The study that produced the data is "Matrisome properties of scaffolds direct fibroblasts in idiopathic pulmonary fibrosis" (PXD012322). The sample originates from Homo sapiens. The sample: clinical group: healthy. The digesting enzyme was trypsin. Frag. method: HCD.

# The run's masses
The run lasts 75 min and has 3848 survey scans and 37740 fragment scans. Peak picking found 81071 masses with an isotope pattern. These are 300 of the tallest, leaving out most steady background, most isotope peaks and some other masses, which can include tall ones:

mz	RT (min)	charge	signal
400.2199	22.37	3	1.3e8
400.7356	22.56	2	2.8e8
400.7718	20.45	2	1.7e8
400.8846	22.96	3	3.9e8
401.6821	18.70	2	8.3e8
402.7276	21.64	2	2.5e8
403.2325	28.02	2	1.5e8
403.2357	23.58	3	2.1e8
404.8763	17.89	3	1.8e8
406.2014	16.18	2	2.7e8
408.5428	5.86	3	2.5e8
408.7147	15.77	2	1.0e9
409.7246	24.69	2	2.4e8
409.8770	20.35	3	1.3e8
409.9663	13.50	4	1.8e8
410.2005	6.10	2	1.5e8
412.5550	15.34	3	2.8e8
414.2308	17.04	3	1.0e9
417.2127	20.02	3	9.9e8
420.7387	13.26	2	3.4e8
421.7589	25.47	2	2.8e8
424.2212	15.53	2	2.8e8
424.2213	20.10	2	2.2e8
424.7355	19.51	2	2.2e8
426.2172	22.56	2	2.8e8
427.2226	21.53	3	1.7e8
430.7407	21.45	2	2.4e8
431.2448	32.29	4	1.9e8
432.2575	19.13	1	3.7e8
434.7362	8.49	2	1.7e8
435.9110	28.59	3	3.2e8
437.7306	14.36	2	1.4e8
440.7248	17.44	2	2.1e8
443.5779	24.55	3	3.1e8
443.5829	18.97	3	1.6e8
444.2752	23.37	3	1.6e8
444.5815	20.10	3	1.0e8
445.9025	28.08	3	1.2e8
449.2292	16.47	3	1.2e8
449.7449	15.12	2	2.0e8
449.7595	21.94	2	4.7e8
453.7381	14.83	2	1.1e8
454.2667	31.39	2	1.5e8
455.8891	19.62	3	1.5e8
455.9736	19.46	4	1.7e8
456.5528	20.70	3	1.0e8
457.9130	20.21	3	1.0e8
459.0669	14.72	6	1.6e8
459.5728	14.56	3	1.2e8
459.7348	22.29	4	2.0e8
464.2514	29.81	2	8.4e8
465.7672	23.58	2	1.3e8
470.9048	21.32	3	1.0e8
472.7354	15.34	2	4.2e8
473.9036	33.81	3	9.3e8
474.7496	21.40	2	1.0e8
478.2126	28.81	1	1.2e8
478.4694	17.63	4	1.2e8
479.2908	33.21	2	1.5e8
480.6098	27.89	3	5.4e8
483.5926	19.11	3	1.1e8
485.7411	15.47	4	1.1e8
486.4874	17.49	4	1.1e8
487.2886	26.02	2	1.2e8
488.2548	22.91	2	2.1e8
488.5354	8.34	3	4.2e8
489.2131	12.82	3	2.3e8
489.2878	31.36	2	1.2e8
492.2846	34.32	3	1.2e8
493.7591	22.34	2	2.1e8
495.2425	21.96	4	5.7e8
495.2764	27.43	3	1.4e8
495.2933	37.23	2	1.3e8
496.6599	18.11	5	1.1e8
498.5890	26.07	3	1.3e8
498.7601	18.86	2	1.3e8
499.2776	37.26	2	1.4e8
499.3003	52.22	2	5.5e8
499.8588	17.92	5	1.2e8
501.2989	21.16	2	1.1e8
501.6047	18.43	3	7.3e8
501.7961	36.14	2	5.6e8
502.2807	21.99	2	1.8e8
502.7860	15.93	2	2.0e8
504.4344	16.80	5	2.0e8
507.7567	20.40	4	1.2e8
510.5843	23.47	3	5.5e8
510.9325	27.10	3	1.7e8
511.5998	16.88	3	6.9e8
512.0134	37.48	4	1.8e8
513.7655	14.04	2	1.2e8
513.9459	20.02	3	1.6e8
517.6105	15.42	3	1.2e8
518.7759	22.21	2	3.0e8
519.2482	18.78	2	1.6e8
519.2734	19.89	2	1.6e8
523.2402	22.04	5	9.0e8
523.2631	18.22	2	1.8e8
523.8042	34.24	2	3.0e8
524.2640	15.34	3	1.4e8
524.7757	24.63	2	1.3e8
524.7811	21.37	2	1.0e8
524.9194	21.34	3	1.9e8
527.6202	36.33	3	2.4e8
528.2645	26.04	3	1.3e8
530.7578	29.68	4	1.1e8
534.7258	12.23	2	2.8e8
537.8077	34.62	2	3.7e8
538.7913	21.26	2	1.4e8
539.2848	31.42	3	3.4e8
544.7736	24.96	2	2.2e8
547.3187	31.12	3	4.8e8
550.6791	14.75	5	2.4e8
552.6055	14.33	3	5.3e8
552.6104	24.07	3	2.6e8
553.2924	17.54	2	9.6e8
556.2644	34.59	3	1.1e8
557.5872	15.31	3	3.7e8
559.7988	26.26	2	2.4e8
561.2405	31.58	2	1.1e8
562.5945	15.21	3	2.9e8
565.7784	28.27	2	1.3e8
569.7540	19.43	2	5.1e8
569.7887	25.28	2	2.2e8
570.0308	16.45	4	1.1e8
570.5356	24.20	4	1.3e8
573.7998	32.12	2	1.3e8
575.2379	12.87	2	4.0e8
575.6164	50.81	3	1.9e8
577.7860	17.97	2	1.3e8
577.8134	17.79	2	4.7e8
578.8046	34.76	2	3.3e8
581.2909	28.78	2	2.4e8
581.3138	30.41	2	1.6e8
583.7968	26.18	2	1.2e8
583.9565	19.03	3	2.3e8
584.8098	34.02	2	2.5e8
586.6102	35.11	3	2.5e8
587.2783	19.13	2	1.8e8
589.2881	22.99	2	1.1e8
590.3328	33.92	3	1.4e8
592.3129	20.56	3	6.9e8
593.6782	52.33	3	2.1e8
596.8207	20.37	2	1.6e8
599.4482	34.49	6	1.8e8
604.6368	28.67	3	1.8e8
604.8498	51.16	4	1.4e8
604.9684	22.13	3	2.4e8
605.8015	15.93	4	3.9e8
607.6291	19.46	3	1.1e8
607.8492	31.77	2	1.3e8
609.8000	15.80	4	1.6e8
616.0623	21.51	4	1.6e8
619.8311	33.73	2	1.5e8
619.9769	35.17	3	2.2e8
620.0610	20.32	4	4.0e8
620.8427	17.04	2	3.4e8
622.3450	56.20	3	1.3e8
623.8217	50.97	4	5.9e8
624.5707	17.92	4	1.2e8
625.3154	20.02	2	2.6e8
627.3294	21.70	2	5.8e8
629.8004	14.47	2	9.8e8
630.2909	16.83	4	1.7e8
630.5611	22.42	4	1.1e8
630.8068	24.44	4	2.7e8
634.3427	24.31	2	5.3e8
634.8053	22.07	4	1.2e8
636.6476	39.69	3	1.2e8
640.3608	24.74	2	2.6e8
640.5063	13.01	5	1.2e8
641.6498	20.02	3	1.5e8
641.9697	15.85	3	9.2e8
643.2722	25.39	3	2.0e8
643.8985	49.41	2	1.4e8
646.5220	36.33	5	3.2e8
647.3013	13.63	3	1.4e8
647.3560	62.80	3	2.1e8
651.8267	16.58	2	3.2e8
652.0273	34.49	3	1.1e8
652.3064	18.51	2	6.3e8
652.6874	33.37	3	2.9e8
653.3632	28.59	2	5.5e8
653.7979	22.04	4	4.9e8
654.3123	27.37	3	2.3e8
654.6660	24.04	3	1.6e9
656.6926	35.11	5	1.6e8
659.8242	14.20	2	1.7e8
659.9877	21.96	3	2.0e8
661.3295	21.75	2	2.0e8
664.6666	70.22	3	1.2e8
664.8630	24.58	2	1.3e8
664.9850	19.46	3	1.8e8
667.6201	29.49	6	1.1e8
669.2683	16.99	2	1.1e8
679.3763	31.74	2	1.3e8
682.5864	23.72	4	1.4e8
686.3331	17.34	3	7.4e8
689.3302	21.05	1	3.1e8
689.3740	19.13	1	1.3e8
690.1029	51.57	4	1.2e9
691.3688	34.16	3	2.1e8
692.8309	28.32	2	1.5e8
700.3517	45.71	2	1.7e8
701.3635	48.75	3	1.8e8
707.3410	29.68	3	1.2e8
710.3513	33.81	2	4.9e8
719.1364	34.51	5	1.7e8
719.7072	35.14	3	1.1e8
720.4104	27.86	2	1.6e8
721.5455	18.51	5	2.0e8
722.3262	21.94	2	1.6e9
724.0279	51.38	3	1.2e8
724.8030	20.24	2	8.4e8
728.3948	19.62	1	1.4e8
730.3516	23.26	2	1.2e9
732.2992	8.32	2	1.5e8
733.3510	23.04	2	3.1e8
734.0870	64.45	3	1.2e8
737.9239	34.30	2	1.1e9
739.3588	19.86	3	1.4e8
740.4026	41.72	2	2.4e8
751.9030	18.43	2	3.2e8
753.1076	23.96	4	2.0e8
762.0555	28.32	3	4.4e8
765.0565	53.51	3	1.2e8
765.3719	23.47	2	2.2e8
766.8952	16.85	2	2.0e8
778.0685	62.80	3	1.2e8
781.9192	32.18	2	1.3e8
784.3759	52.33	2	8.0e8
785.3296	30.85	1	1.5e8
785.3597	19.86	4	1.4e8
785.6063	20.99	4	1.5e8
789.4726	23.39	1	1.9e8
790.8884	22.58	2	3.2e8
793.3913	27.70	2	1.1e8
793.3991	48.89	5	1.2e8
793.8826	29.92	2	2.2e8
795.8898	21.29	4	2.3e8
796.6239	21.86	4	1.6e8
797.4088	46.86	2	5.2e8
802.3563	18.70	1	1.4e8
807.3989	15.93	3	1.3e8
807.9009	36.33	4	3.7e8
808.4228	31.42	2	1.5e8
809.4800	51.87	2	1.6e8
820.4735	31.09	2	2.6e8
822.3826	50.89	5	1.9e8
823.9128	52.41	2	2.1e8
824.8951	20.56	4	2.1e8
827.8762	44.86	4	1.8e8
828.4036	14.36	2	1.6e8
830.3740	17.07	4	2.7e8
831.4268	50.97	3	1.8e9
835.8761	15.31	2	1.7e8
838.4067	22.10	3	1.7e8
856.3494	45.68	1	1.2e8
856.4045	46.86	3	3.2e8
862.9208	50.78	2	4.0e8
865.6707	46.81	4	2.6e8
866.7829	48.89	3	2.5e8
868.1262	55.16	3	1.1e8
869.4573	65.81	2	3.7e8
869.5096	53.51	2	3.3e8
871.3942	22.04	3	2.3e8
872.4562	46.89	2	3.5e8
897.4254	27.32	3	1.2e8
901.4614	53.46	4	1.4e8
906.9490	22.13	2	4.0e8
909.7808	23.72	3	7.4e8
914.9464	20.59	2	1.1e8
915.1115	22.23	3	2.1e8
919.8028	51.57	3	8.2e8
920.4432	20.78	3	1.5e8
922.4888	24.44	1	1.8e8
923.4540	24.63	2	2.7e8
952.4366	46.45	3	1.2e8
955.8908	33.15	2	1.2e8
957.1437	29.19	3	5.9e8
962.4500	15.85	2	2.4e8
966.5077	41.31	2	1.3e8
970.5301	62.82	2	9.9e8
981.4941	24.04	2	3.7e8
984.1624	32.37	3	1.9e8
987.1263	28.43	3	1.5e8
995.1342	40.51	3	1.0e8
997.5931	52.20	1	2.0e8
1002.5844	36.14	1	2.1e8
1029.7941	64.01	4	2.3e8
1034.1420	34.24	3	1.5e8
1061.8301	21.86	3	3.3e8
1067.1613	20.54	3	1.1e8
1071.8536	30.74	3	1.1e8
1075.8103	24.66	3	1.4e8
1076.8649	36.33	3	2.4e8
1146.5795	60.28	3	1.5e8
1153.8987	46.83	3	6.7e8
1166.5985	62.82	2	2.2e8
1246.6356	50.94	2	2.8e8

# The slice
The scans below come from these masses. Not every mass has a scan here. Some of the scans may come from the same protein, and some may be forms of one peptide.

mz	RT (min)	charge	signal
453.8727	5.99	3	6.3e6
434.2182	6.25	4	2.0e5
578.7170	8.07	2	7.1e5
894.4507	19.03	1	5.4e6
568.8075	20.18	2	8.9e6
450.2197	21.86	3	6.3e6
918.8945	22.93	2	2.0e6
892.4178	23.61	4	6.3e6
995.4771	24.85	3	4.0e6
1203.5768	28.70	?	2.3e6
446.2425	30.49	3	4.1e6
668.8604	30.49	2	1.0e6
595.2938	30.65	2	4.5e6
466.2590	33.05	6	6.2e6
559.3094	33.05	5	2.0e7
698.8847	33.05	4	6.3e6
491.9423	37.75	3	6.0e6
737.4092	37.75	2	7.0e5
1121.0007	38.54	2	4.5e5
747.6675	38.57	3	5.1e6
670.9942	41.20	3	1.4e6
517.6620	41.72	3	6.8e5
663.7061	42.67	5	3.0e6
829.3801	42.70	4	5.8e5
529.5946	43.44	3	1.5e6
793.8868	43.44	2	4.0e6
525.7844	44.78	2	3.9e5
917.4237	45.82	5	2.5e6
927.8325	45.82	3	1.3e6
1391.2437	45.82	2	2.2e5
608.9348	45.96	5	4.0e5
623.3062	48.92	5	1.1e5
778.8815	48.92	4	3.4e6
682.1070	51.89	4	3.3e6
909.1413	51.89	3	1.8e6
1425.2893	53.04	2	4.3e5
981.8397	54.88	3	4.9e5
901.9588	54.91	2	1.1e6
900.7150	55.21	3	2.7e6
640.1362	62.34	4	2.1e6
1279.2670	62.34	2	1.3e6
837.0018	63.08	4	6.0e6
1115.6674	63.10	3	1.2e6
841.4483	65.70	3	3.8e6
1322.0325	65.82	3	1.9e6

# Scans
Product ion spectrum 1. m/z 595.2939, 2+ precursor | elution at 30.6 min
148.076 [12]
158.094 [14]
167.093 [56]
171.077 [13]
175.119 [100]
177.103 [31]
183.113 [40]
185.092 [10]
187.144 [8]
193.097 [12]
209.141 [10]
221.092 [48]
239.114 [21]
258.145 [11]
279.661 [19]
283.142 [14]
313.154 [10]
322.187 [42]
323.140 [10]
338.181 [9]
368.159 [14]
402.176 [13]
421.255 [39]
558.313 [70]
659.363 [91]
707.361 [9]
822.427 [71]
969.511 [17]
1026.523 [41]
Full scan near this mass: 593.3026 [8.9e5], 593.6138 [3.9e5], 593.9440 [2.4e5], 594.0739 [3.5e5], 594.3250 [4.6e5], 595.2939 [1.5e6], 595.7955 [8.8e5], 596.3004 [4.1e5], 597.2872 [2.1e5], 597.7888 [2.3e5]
Peak identities: y1 175.12; y2 322.19; y3 421.26; y4 558.31; y4(2+) 279.66; y5 659.36; y6 822.43; y8 1026.52; b2 221.09; b3 368.16; y1-NH3 158.09; a2 193.10; int. TH 239.11; int. THV 338.18; int. YTH 402.18
Plausible peptides:
- YGFYTHVFR	confident, 99%

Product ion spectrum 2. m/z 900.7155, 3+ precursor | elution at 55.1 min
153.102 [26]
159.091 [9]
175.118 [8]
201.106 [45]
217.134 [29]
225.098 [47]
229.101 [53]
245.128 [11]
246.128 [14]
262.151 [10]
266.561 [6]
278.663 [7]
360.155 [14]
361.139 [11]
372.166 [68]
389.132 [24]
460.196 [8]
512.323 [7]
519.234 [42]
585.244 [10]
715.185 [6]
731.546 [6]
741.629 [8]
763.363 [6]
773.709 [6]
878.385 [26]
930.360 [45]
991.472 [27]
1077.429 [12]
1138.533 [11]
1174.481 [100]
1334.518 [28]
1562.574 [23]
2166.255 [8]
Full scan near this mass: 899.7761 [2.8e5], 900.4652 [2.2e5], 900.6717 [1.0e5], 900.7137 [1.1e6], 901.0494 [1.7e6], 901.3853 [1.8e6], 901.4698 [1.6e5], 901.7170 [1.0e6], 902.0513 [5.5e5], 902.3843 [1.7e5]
Peak identities: y1 175.12; y2 262.15; y4 585.24; y7 930.36; y8 1077.43; y9 1174.48; y10 1334.52; y12 1562.57; b2 225.10; b3 372.17; b4 519.23; b6 763.36; b7 878.39; b8 991.47; b9 1138.53; y2-NH3 245.13; int. PM-CO 201.11; int. PM 229.10; int. PFD 360.16; int. PMC(cam) 389.13
Plausible peptides:
- SHFFPFDLFPMC(cam)PFGC(cam)QC(cam)YSR	confident, 99%

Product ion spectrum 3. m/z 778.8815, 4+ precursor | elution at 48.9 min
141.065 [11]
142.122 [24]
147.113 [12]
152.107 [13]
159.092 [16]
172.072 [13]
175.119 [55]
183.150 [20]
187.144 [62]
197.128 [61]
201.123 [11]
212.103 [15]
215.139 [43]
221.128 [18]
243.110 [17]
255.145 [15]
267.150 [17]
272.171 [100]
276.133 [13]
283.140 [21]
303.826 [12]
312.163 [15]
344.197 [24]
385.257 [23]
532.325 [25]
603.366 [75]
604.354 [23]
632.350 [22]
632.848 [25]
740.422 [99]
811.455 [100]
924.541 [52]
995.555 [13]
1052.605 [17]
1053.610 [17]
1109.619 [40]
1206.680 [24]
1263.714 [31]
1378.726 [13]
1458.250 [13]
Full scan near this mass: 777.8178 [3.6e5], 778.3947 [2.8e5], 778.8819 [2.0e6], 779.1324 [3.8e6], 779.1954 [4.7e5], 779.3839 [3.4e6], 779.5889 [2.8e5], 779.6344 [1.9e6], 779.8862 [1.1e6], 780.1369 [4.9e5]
Peak identities: y1 175.12; y2 272.17; y3 385.26; y4 532.33; y5 603.37; y6 740.42; y7 811.46; y8 924.54; y10 1052.61; y11 1109.62; y12 1206.68; y13 1263.71; y13(2+) 632.35; y14 1378.73; b2 215.14; y2-NH3 255.15; b2-H2O 197.13; b3-H2O 344.20; a2 187.14; int. GN 172.07; int. GPG 212.10; int. GNA 243.11; int. FQ 276.13; int. PGGA 283.14; y13(2+) 13C 632.85; y10 13C 1053.61
Plausible peptides:
- LTFFQGDHNDGLGNAFDGPGGALAHAFLPR	probable, 90%

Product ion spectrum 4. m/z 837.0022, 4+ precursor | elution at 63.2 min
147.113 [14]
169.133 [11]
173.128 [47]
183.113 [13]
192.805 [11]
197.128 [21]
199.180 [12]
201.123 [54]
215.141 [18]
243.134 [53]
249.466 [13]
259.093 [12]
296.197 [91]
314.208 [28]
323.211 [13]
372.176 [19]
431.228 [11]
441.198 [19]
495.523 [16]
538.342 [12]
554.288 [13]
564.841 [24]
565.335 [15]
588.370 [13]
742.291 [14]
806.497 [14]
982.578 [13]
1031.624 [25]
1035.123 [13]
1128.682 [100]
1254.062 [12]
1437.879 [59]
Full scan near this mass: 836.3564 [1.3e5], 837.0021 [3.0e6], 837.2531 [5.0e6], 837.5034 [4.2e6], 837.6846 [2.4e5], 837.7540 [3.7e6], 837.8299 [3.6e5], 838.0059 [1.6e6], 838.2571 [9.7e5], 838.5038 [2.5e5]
Peak identities: y1 147.11; y9 1031.62; y10 1128.68; y10(2+) 564.84; y13 1437.88; b2 201.12; b3 314.21; b2-H2O 183.11; b3-H2O 296.20; a2 173.13; int. PV-CO 169.13; int. PV 197.13; int. LT 215.14; int. LE 243.13; int. EE 259.09; int. PPK 323.21; int. LEE 372.18
Plausible peptides:
- LSLLEELSLAENQLLKLPVLPPKLTLFNAK	possible, 60%

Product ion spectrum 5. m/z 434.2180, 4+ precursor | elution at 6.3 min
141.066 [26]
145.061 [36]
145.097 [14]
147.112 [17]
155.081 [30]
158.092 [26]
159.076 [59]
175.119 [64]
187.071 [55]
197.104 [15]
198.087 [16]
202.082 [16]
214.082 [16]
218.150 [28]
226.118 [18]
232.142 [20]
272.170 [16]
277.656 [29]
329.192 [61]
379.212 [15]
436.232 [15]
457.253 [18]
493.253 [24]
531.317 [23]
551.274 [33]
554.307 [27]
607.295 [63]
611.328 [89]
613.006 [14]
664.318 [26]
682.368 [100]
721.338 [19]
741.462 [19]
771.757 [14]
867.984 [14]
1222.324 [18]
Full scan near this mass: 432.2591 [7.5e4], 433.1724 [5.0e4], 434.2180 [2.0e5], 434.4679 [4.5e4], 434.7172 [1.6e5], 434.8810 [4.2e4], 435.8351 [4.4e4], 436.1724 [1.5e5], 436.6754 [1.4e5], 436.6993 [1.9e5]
Peak identities: y1 175.12; y2 232.14; y3 379.21; y4 436.23; y5 493.25; y7 607.30; y8 664.32; y9 721.34; y1-NH3 158.09; int. SGG 202.08
Plausible peptides:
- TSFTSVSRSGGGGGGGFGR with an M+3 precursor	probable, 90%

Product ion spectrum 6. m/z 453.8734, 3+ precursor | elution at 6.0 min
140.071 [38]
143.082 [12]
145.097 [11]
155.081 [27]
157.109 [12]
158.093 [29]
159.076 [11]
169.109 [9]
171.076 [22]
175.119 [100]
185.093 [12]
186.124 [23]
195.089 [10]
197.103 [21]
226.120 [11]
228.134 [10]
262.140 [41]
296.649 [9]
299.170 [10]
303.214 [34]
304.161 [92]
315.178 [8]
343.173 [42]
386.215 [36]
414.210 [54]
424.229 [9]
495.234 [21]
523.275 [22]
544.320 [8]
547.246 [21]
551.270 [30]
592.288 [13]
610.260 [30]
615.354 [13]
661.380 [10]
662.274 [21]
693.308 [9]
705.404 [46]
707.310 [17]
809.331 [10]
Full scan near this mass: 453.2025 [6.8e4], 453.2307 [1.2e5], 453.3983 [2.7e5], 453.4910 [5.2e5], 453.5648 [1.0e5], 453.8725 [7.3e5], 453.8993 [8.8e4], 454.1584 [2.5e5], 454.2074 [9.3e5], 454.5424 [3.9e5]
Peak identities: y1 175.12; y2 304.16; y4 547.25; y5 662.27; b3 343.17; b4 414.21; b5 551.27; y1-H2O 157.11; y1-NH3 158.09; b2-NH3 197.10; a3 315.18; a4 386.22; a5 523.28
Plausible peptides:
- RGEAHFDQDER	confident, 99%

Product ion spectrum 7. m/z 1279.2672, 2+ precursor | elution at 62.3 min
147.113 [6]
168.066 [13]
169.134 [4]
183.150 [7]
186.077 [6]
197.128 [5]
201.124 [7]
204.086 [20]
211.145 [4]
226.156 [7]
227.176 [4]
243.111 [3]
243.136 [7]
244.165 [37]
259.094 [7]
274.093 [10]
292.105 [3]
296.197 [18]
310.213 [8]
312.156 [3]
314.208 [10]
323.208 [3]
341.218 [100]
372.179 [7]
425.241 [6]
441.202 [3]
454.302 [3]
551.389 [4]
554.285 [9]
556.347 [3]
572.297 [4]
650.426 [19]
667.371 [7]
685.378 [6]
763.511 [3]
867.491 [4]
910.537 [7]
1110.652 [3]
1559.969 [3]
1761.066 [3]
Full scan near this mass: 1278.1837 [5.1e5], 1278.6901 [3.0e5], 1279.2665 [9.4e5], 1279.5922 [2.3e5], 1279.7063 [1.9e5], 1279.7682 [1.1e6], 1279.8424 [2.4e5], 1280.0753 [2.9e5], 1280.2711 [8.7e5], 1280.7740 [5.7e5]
Peak identities: y1 147.11; y2 244.17; y3 341.22; y4 454.30; y6 650.43; y7 763.51; y14 1559.97; b2 201.12; b3 314.21; b6 685.38; y2-H2O 226.16; y3-H2O 323.21; b3-H2O 296.20; b6-H2O 667.37; b8-H2O 867.49; int. PV-CO 169.13; int. LP-CO 183.15; int. PV 197.13; int. LP 211.15; int. LL 227.18; int. NQ 243.11; int. LE 243.14; int. EE 259.09; int. LPV 310.21; int. LEE 372.18
Plausible peptides:
- LSLLEELSLAENQLLKLPVLPPK	probable, 90%

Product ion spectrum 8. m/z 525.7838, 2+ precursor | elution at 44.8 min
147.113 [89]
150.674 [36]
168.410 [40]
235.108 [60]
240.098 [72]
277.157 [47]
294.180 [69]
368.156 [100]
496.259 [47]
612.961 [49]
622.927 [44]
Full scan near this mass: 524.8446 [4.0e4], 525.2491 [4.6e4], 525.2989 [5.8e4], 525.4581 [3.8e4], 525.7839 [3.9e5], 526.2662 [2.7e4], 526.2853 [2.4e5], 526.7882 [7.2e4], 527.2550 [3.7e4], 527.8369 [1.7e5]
Peak identities: y1 147.11; y2 294.18; b2 240.10; b3 368.16; y2-NH3 277.16
Plausible peptides:
- (pyro)-QQQLYIFK	probable, 95%

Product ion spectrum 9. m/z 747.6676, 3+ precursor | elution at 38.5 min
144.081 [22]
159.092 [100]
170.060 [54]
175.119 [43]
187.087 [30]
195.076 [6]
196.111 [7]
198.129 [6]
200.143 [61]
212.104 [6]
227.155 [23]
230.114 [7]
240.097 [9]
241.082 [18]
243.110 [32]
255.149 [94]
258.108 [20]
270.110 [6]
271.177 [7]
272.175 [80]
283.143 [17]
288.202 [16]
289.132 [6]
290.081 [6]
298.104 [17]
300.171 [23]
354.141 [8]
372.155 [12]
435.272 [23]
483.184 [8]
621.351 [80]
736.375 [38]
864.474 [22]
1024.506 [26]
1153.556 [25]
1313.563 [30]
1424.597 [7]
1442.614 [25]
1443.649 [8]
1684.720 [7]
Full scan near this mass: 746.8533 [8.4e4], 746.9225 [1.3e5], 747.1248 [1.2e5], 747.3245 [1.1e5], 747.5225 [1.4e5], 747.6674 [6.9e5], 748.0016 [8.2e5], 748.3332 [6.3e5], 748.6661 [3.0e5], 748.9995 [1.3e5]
Peak identities: y1 175.12; y2 288.20; y3 435.27; y4 621.35; y5 736.38; y6 864.47; y7 1024.51; y8 1153.56; y9 1313.56; y10 1442.61; y13 1684.72; b2 300.17; y2-NH3 271.18; y10-H2O 1424.60; a2 272.18; int. QE-CO 230.11; int. QE-H2O 240.10; int. GGQ 243.11; int. QE 258.11; int. C(cam)K 289.13; int. EC(cam) 290.08; imm. W 159.09
Plausible peptides:
- WLQEGGQEC(cam)EC(cam)KDWFLR	confident, 99%

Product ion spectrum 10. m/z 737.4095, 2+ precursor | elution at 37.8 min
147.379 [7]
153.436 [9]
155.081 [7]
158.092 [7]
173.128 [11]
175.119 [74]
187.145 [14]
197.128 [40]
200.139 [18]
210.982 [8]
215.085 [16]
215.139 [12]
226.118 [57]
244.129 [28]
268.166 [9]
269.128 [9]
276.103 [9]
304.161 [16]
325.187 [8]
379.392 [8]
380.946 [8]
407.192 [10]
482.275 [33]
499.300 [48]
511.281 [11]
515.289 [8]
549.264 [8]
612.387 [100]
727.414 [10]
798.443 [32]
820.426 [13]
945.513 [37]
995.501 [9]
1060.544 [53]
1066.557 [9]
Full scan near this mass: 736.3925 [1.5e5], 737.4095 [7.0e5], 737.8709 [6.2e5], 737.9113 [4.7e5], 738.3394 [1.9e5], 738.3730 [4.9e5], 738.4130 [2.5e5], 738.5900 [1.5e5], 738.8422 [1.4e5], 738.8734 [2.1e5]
Peak identities: y1 175.12; y4 499.30; y5 612.39; y6 727.41; y7 798.44; y8 945.51; y9 1060.54; b2 215.14; y1-NH3 158.09; y4-NH3 482.28; b2-H2O 197.13; b3-H2O 268.17; b5-H2O 511.28; a2 187.15; int. AK 200.14; int. KD 244.13; int. IPN 325.19
Plausible peptides:
- LTAKDFADIPNLR	confident, 99%

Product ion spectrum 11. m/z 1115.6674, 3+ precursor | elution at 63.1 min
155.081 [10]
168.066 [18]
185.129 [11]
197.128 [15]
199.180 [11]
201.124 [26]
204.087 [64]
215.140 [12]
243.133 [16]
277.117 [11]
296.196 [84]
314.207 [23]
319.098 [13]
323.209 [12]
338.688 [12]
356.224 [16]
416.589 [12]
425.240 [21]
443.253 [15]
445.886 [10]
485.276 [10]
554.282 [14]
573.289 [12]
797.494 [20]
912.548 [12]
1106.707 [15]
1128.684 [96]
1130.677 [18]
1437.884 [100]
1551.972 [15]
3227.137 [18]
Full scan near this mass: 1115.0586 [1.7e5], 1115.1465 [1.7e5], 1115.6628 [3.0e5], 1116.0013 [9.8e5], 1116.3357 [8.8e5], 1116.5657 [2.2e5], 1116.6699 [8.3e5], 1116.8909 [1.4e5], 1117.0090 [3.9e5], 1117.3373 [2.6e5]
Compared with scan 7, this peptide measures about 787.46 Da heavier. The peaks in common include that scan's b2 and b3. Moved by the same mass: scan 7's y3 to 1128.68 (y10 here), y6 to 1437.88 (y13 here).
Peak identities: y10 1128.68; y13 1437.88; b2 201.12; b3 314.21; y6-NH3(2+) 338.69; b3-H2O 296.20; int. LA 185.13; int. PV 197.13; int. LT 215.14; int. LE 243.13; int. PPK 323.21; int. SLLE 443.25
Plausible peptides:
- LSLLEELSLAENQLLKLPVLPPKLTLFNAK	possible, 60%

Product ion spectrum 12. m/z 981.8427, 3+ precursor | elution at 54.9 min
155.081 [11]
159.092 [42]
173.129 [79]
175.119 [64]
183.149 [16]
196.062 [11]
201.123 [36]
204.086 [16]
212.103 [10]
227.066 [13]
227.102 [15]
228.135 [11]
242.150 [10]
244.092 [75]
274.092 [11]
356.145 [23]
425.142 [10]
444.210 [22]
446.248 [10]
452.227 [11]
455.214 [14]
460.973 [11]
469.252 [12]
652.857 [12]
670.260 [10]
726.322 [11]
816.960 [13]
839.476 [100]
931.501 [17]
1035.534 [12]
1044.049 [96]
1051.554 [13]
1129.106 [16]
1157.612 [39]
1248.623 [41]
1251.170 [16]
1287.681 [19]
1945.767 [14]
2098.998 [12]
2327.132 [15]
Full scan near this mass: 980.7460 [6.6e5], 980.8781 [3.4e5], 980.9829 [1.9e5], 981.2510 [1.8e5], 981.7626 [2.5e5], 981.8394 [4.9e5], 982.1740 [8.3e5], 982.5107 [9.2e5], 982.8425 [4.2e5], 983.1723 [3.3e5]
Peak identities: y1 175.12; y3 469.25; y7 839.48; y9 1051.55; y11(2+) 652.86; y19(2+) 1044.05; y21(2+) 1129.11; y22(2+) 1157.61; b2 201.12; b4 444.21; y3-NH3 452.23; y11-NH3 1287.68; y19-NH3(2+) 1035.53; b7-H2O 726.32; a2 173.13; int. PE 227.10; int. GGI 228.14; int. LQ 242.15; int. QD 244.09; int. PEE 356.15; int. PEEV 455.21; imm. W 159.09
Plausible peptides:
- SLQDWGGIPEEVSGALPRPDGSIIFFR	probable, 90%

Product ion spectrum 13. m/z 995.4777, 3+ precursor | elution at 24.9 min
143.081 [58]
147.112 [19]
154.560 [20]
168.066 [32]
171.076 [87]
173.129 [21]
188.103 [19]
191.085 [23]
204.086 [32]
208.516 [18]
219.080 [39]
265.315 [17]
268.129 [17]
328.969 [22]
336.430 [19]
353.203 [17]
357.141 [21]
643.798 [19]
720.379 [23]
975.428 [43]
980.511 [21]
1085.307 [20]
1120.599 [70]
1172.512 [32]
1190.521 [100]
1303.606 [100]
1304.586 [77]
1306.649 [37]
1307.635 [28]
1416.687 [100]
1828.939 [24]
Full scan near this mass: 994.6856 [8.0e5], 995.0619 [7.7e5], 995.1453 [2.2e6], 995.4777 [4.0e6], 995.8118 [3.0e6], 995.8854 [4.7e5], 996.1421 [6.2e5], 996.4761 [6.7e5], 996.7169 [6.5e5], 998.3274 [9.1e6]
Peak identities: -
Plausible peptides: no reliable match

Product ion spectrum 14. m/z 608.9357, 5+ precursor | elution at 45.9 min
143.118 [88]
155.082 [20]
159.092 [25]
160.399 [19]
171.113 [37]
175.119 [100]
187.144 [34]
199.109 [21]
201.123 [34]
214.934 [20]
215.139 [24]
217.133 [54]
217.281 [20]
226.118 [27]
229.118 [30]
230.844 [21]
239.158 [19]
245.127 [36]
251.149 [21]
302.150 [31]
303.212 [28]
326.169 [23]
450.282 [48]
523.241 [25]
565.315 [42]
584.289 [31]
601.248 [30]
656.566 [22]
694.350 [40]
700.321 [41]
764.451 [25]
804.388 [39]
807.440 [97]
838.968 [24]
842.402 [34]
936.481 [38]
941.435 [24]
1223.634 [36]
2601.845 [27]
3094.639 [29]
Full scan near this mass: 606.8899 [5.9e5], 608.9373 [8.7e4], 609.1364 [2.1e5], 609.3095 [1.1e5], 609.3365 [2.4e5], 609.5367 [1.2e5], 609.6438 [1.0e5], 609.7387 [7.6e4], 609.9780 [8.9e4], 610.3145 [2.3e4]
Peak identities: y1 175.12; y2 303.21; y3 450.28; y4 565.32; y5 694.35; y6 807.44; y7 936.48; y10 1223.63; b2 171.11; y3-NH3(2+) 217.13; a2 143.12; int. TL-CO 187.14; int. PT 199.11; int. IS 201.12; int. TL 215.14; int. LD 229.12; int. LH 251.15
Plausible peptides:
- GLPPTLLELHLDYNKISTVELEDFKR	probable, 90%

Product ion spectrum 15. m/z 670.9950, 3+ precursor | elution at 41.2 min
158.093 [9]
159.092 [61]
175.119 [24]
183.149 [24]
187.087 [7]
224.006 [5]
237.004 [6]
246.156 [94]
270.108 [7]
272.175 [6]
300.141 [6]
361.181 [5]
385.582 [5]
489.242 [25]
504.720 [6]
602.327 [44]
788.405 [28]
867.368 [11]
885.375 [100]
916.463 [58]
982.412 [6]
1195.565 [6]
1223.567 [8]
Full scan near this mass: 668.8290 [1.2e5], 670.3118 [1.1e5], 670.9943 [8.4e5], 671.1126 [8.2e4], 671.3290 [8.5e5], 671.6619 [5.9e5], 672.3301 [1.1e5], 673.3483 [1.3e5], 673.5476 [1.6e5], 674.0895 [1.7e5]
Peak identities: y1 175.12; y2 246.16; y3 361.18; y4 489.24; y5 602.33; y6 788.41; y8 916.46; b7 885.38; b11 1223.57; y1-NH3 158.09; b7-H2O 867.37; imm. W 159.09
Plausible peptides:
- YYRESADPLGAWLQDAR	confident, 99%

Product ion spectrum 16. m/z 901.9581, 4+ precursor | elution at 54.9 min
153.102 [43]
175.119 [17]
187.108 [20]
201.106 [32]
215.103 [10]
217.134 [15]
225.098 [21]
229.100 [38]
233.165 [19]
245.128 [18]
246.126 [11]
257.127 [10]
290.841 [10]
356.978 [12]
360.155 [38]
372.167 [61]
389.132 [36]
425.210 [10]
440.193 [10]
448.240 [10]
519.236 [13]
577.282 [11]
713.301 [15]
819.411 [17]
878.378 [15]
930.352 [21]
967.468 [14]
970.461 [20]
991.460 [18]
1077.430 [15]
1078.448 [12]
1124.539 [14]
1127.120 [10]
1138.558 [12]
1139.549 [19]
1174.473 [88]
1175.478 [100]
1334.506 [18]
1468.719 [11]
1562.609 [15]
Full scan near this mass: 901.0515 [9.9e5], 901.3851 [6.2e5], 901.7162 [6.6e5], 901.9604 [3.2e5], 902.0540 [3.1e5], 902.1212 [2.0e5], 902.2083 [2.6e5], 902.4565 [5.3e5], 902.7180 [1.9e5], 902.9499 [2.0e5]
Peak identities: -
Plausible peptides: unassigned
Several fragments fit a peptide of similar m/z: SHFFPFDLFPMC(cam)PFGC(cam)QC(cam)YSR (3+, m/z 900.72): y1 175.12; b2 225.10; b3 372.17; b4 519.24; y5 713.30; b7 878.38; y7 930.35; y8 1077.43; y9 1174.47; y10 1334.51; y12 1562.61

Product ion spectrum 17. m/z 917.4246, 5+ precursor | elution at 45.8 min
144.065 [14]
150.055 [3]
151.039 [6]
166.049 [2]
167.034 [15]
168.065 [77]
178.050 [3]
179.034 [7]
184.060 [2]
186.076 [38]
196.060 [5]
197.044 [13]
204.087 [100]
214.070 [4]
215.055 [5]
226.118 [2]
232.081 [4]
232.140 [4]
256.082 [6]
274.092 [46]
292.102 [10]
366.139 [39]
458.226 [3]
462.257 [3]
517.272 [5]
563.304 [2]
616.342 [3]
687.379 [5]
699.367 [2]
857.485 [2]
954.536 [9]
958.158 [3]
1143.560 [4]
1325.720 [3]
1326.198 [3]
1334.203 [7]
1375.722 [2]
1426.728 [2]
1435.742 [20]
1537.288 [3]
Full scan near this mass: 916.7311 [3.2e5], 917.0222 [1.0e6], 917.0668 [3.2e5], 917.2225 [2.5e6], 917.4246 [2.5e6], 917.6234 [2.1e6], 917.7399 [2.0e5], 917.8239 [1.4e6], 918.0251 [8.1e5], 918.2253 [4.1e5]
Peak identities: y4 462.26; y5 563.30; b4 458.23; b6 699.37; b10 1143.56; HexNAc fragment oxonium 144.07; HexNAc-2H2O oxonium 168.07; HexNAc-H2O oxonium 186.08; HexNAc oxonium 204.09; NeuAc-H2O oxonium 274.09; NeuAc oxonium 292.10; HexHexNAc oxonium 366.14; Y0(2+) 1334.20; Y1(2+) 1435.74; Y2(2+) 1537.29
Plausible peptides:
- VDKDLQSLEDILHQVEN(HexNAc4Hex5NeuAc1)KTSEVK with an M+2 precursor	probable, 90%

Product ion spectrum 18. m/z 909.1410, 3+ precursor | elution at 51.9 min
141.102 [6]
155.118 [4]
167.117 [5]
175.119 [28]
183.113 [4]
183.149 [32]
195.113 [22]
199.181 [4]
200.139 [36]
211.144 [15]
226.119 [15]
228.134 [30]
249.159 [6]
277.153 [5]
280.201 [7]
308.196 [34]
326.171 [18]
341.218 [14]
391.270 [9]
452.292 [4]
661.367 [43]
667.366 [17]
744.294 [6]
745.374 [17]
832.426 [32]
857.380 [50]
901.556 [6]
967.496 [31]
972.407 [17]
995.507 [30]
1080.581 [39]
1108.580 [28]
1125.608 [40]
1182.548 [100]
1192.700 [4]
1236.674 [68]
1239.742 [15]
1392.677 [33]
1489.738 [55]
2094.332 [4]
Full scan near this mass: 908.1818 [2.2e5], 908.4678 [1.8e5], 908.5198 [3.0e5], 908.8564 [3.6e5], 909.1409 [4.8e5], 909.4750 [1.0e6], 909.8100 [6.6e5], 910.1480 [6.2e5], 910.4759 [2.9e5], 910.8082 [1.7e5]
Peak identities: y1 175.12; y5 744.29; y6 857.38; y7 972.41; y9 1182.55; y11 1392.68; y12 1489.74; y12(2+) 745.37; b2 277.15; b5 661.37; b7 832.43; b8 995.51; b9 1108.58; b10 1236.67; b11(2+) 667.37; a2 249.16; a8 967.50; a9 1080.58; int. PP-CO 167.12; int. PI-CO 183.15; int. PP 195.11; int. PI 211.14; int. PPI 308.20; int. PLD 326.17
Plausible peptides:
- YLRLDGNYLKPPIPLDLMMC(cam)FR	confident, 99%

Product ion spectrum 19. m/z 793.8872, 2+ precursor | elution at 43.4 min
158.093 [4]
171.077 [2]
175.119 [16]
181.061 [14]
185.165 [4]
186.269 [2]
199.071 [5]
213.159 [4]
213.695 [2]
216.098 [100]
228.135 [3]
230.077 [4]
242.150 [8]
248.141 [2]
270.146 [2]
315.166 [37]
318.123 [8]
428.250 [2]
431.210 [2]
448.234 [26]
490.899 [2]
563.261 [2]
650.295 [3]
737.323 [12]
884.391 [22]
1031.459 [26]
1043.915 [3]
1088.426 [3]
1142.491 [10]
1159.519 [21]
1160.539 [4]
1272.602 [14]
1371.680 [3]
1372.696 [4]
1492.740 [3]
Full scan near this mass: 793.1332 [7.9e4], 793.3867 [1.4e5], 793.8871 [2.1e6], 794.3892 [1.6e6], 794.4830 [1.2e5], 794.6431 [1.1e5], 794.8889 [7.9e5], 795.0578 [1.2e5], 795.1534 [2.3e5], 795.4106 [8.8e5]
Peak identities: y1 175.12; y3 448.23; y4 563.26; y5 650.30; y6 737.32; y7 884.39; y8 1031.46; y9 1159.52; y10 1272.60; y11 1371.68; b2 216.10; b3 315.17; b4 428.25; y1-NH3 158.09; y2-NH3 318.12; y3-NH3 431.21; y9-NH3 1142.49; b2-NH3 199.07; int. VL-CO 185.17; int. VL 213.16; int. QV 228.14; int. LQ 242.15
Plausible peptides:
- SQVLQFFSSDIC(cam)R	confident, 99%

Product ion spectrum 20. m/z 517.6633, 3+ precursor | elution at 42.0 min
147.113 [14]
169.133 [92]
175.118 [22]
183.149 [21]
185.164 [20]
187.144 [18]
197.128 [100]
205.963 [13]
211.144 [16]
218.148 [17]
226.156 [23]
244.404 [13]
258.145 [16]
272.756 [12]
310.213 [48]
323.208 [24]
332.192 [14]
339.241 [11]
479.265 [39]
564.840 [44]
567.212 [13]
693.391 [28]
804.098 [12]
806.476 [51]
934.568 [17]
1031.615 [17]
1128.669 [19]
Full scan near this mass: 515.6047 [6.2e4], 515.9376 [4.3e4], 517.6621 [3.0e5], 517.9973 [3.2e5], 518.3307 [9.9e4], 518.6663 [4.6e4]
Peak identities: y1 147.11; y2 218.15; y3 332.19; y4 479.27; y6 693.39; y7 806.48; y8 934.57; y9 1031.62; y10 1128.67; y10(2+) 564.84; b2 211.14; b3 310.21; a2 183.15; int. PV-CO 169.13; int. PV 197.13; int. PK 226.16; int. PPK 323.21; int. PKL 339.24
Plausible peptides:
- LPVLPPKLTLFNAK	confident, 99%

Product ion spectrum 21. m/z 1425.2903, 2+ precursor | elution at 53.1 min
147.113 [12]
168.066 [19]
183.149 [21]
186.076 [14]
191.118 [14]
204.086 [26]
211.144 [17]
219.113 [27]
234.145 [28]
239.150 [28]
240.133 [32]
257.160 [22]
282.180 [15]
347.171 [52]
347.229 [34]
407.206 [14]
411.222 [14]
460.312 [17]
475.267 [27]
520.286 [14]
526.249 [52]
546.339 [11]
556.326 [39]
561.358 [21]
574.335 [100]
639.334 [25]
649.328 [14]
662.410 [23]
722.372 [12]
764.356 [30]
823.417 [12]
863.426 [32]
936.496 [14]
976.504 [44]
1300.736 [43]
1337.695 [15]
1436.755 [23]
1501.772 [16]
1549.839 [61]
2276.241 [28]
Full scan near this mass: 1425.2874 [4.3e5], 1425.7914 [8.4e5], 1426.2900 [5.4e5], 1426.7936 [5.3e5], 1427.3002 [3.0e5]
Peak identities: y1 147.11; y2 234.15; y3 347.23; y4 460.31; y5 561.36; y6 662.41; y12 1300.74; y21 2276.24; b2 219.11; b3 347.17; b4 475.27; b5 574.34; b12 1337.70; b13 1436.76; b14 1549.84; b5-H2O 556.33; a2 191.12; a5 546.34; int. LP-CO 183.15; int. LP 211.14; int. QK 257.16; int. PLA 282.18; int. PTAH 407.21; int. PLAE 411.22; int. PTAHL 520.29; int. PLAED 526.25; int. PLAEDI 639.33; int. PTAHLE 649.33
Plausible peptides:
- FAQKVPTAHLEDVLPLAEDITTILSK	confident, 99%

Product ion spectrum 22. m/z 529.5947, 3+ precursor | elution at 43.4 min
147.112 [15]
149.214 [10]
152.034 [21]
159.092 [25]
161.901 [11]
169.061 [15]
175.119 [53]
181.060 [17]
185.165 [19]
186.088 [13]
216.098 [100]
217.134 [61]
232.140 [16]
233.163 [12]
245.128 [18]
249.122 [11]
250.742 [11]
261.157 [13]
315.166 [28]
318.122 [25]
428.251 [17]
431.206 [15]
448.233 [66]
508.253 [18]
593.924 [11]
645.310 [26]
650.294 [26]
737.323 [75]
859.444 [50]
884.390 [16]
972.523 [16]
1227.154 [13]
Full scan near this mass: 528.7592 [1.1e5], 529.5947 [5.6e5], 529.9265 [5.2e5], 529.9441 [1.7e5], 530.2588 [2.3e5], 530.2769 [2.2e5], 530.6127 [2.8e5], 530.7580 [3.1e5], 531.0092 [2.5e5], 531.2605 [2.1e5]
Same neutral mass as scan 19, at another charge and at about the same time. Shared peaks include that scan's b2, b3, b4, y1, y3, y5, y6 and y7.
Peak identities: y1 175.12; y3 448.23; y5 650.29; y6 737.32; y7 884.39; b2 216.10; b3 315.17; b4 428.25; y2-NH3 318.12; y3-NH3 431.21
Plausible peptides:
- SQVLQFFSSDIC(cam)R	confident, 99%
Likely co-fragmented peptide: GQPFWLTLHFEGR (3+, m/z 529.94): b2 186.09; y2 232.14; y4 508.25; y5 645.31; y7 859.44; y8 972.52

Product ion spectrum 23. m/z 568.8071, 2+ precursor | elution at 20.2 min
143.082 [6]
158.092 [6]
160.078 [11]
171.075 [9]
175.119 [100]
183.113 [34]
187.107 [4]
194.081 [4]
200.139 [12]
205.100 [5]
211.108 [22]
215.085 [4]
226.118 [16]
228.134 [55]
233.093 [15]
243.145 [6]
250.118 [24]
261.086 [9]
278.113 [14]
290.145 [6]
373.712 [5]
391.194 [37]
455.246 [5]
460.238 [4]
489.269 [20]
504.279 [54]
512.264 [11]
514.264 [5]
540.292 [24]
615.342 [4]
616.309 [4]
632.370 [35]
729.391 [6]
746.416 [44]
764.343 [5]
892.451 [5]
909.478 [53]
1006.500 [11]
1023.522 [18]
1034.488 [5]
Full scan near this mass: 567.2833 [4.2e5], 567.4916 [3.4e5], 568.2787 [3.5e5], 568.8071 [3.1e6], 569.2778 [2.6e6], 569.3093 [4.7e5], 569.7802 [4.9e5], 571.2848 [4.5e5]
Peak identities: y1 175.12; y2 290.15; y4 504.28; y5 632.37; y7 909.48; y7(2+) 455.25; y8 1023.52; y8(2+) 512.26; b2 228.13; b3 391.19; b6 746.42; b6(2+) 373.71; y1-NH3 158.09; y5-NH3 615.34; y7-NH3 892.45; y8-NH3 1006.50; b2-NH3 211.11; b5-NH3 616.31; b6-NH3 729.39; a2 200.14; int. NK 243.15; int. NY-CO 250.12; int. NY 278.11
Plausible peptides:
- LNYNKLTDR	confident, 99%

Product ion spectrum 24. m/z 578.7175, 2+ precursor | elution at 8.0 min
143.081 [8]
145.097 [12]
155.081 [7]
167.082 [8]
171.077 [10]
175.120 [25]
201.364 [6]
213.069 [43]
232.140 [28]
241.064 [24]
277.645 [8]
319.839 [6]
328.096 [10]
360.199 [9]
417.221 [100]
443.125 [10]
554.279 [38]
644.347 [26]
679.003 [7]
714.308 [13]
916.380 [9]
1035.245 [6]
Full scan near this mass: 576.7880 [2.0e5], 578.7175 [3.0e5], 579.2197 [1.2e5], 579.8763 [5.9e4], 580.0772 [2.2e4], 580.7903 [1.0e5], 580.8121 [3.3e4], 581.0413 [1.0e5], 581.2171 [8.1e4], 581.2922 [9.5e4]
Peak identities: y1 175.12; y2 232.14; y3 360.20; y4 417.22; y5 554.28; y5(2+) 277.65; y6 714.31; y8 916.38; b2 241.06; b3 328.10; b4 443.13; a2 213.07
Plausible peptides:
- C(pyrocam)PSDC(cam)HGQGR	likely, 75%

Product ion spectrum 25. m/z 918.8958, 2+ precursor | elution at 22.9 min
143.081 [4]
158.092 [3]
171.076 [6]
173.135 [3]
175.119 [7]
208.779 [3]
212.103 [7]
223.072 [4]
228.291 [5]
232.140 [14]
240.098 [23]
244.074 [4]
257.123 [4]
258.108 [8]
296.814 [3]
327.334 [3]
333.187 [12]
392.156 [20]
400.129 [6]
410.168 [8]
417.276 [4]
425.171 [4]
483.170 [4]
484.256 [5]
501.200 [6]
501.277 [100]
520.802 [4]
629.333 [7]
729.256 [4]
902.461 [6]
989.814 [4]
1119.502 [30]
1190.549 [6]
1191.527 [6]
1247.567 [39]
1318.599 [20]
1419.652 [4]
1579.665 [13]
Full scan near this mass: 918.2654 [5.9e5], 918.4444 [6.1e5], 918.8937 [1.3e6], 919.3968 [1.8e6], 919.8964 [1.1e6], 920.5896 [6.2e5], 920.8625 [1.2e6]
Peak identities: y1 175.12; y2 232.14; y3 333.19; y5 501.28; y6 629.33; y8 902.46; y10 1119.50; y11 1190.55; y12 1247.57; y13 1318.60; y14 1419.65; y15 1579.67; b2 258.11; y1-NH3 158.09; y5-NH3 484.26; b2-H2O 240.10; b3-H2O 400.13; int. AGAG 257.12
Plausible peptides:
- EQC(cam)TAGAGC(cam)C(cam)LQPATGR	confident, 99%

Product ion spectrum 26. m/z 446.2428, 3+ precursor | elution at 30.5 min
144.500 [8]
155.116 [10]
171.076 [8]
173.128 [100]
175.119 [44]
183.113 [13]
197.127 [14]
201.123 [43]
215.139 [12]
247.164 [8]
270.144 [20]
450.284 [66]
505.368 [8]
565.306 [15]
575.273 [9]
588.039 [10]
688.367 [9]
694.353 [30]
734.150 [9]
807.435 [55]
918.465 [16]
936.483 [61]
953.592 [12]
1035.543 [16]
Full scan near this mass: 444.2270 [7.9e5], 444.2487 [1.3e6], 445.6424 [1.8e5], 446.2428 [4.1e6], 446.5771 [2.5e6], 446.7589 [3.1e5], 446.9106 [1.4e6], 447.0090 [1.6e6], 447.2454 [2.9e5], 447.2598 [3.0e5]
Compared with scan 14, the neutral mass is about 1703.94 Da lighter. The peaks in common include scan 14's y1, y3, y4, y5, y6 and y7.
Peak identities: y1 175.12; y3 450.28; y4 565.31; y5 694.35; y6 807.44; y7 936.48; y8 1035.54; b2 201.12; y7-H2O 918.47; b2-H2O 183.11; a2 173.13
Plausible peptides:
- ISTVELEDFKR	confident, 99%

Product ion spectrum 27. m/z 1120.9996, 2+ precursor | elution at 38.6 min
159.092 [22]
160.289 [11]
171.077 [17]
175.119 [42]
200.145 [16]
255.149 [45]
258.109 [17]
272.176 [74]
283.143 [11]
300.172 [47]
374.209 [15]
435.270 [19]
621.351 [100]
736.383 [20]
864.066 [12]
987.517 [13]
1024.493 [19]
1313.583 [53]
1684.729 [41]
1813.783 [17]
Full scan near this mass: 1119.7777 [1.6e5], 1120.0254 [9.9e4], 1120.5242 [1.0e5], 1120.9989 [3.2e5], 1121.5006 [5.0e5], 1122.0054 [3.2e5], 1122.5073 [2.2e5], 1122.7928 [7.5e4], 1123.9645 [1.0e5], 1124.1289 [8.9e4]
The same neutral mass as scan 9, at another charge and at about the same time. Shared peaks include that scan's b2, y1, y3, y4, y5, y7, y9 and y13.
Peak identities: y1 175.12; y3 435.27; y4 621.35; y5 736.38; y7 1024.49; y9 1313.58; y13 1684.73; y14 1813.78; b2 300.17; a2 272.18; int. QE 258.11; imm. W 159.09
Plausible peptides:
- WLQEGGQEC(cam)EC(cam)KDWFLR	confident, 99%

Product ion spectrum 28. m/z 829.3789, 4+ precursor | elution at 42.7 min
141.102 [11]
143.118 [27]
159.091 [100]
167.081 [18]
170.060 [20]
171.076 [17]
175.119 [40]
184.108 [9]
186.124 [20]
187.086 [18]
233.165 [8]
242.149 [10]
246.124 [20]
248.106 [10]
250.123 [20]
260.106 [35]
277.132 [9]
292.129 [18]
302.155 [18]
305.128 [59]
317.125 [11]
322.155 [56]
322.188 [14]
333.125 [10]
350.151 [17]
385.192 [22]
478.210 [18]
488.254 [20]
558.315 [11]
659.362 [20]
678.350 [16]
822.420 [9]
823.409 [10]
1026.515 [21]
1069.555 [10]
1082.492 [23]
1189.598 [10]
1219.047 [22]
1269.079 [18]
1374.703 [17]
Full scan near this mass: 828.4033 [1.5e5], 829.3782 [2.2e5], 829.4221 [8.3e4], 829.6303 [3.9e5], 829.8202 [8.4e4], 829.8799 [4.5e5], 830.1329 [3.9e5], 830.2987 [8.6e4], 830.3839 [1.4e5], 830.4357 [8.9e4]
Relative to scan 1, this peptide measures about 2124.91 Da heavier. Shared peaks include that scan's y1, y2, y4, y5, y6 and y8.
Peak identities: y1 175.12; y2 322.19; y4 558.32; y5 659.36; y6 822.42; y8 1026.52; y9 1189.60; y11 1374.70; y13(2+) 823.41; y18(2+) 1082.49; y20(2+) 1219.05; b2 350.15; b3 478.21; a2 322.16; int. GK 186.12; int. QM 260.11; int. YQ 292.13; int. MGI 302.16; int. QMG 317.13; imm. W 159.09
Plausible peptides:
- WYQMGIVSWGEGC(cam)DRDGKYGFYTHVFR	confident, 99%

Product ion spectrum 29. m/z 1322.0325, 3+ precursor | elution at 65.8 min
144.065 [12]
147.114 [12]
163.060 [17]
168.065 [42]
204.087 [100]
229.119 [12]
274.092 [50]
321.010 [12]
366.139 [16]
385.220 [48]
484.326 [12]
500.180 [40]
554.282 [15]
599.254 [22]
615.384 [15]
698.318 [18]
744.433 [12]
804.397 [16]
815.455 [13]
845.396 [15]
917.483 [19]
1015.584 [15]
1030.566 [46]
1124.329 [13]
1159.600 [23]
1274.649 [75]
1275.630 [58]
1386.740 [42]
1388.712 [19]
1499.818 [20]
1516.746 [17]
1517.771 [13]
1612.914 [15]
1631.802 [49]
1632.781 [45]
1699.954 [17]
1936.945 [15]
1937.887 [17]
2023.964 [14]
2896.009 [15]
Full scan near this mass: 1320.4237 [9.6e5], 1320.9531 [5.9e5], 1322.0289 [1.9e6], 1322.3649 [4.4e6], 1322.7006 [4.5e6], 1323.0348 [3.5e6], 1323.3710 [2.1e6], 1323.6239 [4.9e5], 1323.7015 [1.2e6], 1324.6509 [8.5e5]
Peak identities: y1 147.11; y5 615.38; y6 744.43; y7 815.46; y9 1015.58; y12 1386.74; y13 1499.82; y14 1612.91; y15 1699.95; b3 385.22; b7 804.40; b8 917.48; b9 1030.57; b10 1159.60; b11 1274.65; b13 1516.75; b14 1631.80; b17 1936.95; b18 2023.96; int. LD 229.12
Plausible peptides:
- RLDFTGNLIEDIEDGTFSKLSLLEELSLAENQLLK	confident, 99%

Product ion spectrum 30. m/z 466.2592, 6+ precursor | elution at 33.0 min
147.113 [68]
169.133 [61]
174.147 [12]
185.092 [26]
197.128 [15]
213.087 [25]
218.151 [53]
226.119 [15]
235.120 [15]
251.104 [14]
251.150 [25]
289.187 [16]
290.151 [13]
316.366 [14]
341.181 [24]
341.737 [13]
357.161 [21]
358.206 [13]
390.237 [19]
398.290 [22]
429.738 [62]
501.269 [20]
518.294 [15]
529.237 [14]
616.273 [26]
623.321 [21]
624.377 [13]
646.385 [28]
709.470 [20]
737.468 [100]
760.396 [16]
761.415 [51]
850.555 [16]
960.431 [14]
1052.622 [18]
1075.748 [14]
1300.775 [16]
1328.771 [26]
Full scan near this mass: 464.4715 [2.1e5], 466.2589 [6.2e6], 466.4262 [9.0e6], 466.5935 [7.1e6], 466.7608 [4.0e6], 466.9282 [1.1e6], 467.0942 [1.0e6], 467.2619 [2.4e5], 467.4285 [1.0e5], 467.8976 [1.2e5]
Peak identities: y1 147.11; y2 218.15; y3 289.19; y4 390.24; y5 518.29; y6 646.39; y7 761.42; y8(2+) 429.74; b3 398.29; b6 737.47; b7 850.56; b9 1052.62; b11 1328.77; y5-NH3 501.27; a6 709.47; int. PV-CO 169.13; int. PD-CO 185.09; int. PV 197.13; int. PD 213.09; int. HP 235.12; int. IH 251.15; int. PDK 341.18; int. PVC(cam) 357.16; int. DYIH 529.24
Plausible peptides:
- LKRPIELSDYIHPVC(cam)LPDKQTAAK	confident, 99%

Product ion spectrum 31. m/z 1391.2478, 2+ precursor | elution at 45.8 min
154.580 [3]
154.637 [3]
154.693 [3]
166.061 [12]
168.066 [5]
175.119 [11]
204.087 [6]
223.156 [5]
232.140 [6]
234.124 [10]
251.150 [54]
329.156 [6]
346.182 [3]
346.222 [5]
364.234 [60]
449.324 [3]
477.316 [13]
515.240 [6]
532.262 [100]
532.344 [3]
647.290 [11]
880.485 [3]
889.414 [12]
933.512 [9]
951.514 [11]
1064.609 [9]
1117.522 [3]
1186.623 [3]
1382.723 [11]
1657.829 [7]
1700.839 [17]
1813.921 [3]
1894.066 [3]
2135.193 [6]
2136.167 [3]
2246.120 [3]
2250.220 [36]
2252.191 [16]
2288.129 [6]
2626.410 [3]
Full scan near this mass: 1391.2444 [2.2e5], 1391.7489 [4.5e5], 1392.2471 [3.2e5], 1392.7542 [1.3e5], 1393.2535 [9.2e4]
Peak identities: y1 175.12; y2 232.14; y3 346.18; y4 532.26; y5 647.29; y7 889.41; y9 1117.52; b2 251.15; b3 364.23; b4 477.32; b8 880.49; b10 1064.61; b19 2135.19; b20 2250.22; y3-NH3 329.16; y4-NH3 515.24; y14-NH3 1700.84; y15-NH3 1813.92; y20-NH3 2288.13; b3-H2O 346.22; b9-H2O 933.51; a2 223.16; a4 449.32; prec-NH3(2+) 1382.72
Plausible peptides:
- IHLISTQSAIPYALRVELEDWNGR	probable, 90%

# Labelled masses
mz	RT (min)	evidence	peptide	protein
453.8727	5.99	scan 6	RGEAHFDQDER	MMP28
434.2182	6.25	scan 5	TSFTSVSRSGGGGGGGFGR with an M+3 precursor	KRT5 (or a close relative), a contaminant
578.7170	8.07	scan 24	C(pyrocam)PSDC(cam)HGQGR (uncertain)	TNC, if the peptide is right
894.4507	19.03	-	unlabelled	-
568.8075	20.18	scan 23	LNYNKLTDR	PRELP
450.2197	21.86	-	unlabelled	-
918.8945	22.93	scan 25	EQC(cam)TAGAGC(cam)C(cam)LQPATGR	TNC
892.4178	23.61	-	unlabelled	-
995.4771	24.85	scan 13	unlabelled	-
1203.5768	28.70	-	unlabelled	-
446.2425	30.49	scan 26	ISTVELEDFKR	ASPN
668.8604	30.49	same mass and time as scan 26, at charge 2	ISTVELEDFKR	ASPN
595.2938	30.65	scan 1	YGFYTHVFR	F2 of Bos taurus, a contaminant
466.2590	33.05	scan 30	LKRPIELSDYIHPVC(cam)LPDKQTAAK	F2 of Bos taurus, a contaminant
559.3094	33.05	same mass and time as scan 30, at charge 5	LKRPIELSDYIHPVC(cam)LPDKQTAAK	F2 of Bos taurus, a contaminant
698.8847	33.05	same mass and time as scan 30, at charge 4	LKRPIELSDYIHPVC(cam)LPDKQTAAK	F2 of Bos taurus, a contaminant
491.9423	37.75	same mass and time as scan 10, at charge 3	LTAKDFADIPNLR	OGN
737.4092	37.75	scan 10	LTAKDFADIPNLR	OGN
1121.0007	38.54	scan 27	WLQEGGQEC(cam)EC(cam)KDWFLR	CXCL17
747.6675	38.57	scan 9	WLQEGGQEC(cam)EC(cam)KDWFLR	CXCL17
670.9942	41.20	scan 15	YYRESADPLGAWLQDAR	PLEC
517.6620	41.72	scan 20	LPVLPPKLTLFNAK	OGN
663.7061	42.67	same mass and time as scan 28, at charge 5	WYQMGIVSWGEGC(cam)DRDGKYGFYTHVFR	F2 of Bos taurus, a contaminant
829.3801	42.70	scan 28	WYQMGIVSWGEGC(cam)DRDGKYGFYTHVFR	F2 of Bos taurus, a contaminant
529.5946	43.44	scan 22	SQVLQFFSSDIC(cam)R	CD36
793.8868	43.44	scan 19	SQVLQFFSSDIC(cam)R	CD36
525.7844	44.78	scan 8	(pyro)-QQQLYIFK	MMP28
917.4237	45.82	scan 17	VDKDLQSLEDILHQVEN(HexNAc4Hex5NeuAc1)KTSEVK with an M+2 precursor	FGG
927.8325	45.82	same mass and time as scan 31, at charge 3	IHLISTQSAIPYALRVELEDWNGR	FGG
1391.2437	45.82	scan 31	IHLISTQSAIPYALRVELEDWNGR	FGG
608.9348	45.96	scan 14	GLPPTLLELHLDYNKISTVELEDFKR	ASPN
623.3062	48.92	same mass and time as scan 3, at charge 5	LTFFQGDHNDGLGNAFDGPGGALAHAFLPR	MMP28
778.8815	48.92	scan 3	LTFFQGDHNDGLGNAFDGPGGALAHAFLPR	MMP28
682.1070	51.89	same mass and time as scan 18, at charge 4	YLRLDGNYLKPPIPLDLMMC(cam)FR	PRELP
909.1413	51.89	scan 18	YLRLDGNYLKPPIPLDLMMC(cam)FR	PRELP
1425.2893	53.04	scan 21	FAQKVPTAHLEDVLPLAEDITTILSK	GC of Bos taurus, a contaminant
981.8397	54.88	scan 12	SLQDWGGIPEEVSGALPRPDGSIIFFR	MMP28
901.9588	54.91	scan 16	unlabelled	-
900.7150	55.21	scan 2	SHFFPFDLFPMC(cam)PFGC(cam)QC(cam)YSR	ASPN
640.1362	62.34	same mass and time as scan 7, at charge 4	LSLLEELSLAENQLLKLPVLPPK	OGN
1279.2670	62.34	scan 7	LSLLEELSLAENQLLKLPVLPPK	OGN
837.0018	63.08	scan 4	LSLLEELSLAENQLLKLPVLPPKLTLFNAK (uncertain)	OGN, if the peptide is right
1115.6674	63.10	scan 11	LSLLEELSLAENQLLKLPVLPPKLTLFNAK (uncertain)	OGN, if the peptide is right
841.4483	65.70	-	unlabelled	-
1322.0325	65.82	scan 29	RLDFTGNLIEDIEDGTFSKLSLLEELSLAENQLLK	OGN

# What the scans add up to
- Scans 1, 28 and 30: 3 peptides of Prothrombin (F2, P00735, Bos taurus), a common contaminant. These scans cover residues 471-494 and 585-611 of its 625 residues.
- Scans 2, 14 and 26: 3 peptides of Asporin (ASPN, Q9BXN1). These scans cover residues 64-84 and 238-263 of its 380 residues.
- Scans 3, 6, 8 and 12: 4 peptides of Matrix metalloproteinase-28 (MMP28, Q9H239). These scans cover residues 183-223, 336-343 and 455-481 of its 520 residues.
- Scans 7, 10, 20 and 29: 4 peptides of Mimecan (OGN, P20774). These scans cover residues 134-195 of its 298 residues. Scans 4 and 11 may belong here too.
- Scans 17 and 31: 2 peptides of Fibrinogen gamma chain (FGG, P02679). These scans cover residues 62-84 and 259-282 of its 453 residues.
- Scans 18 and 23: 2 peptides of Prolargin (PRELP, P51888). These scans cover residues 273-281 and 354-375 of its 382 residues.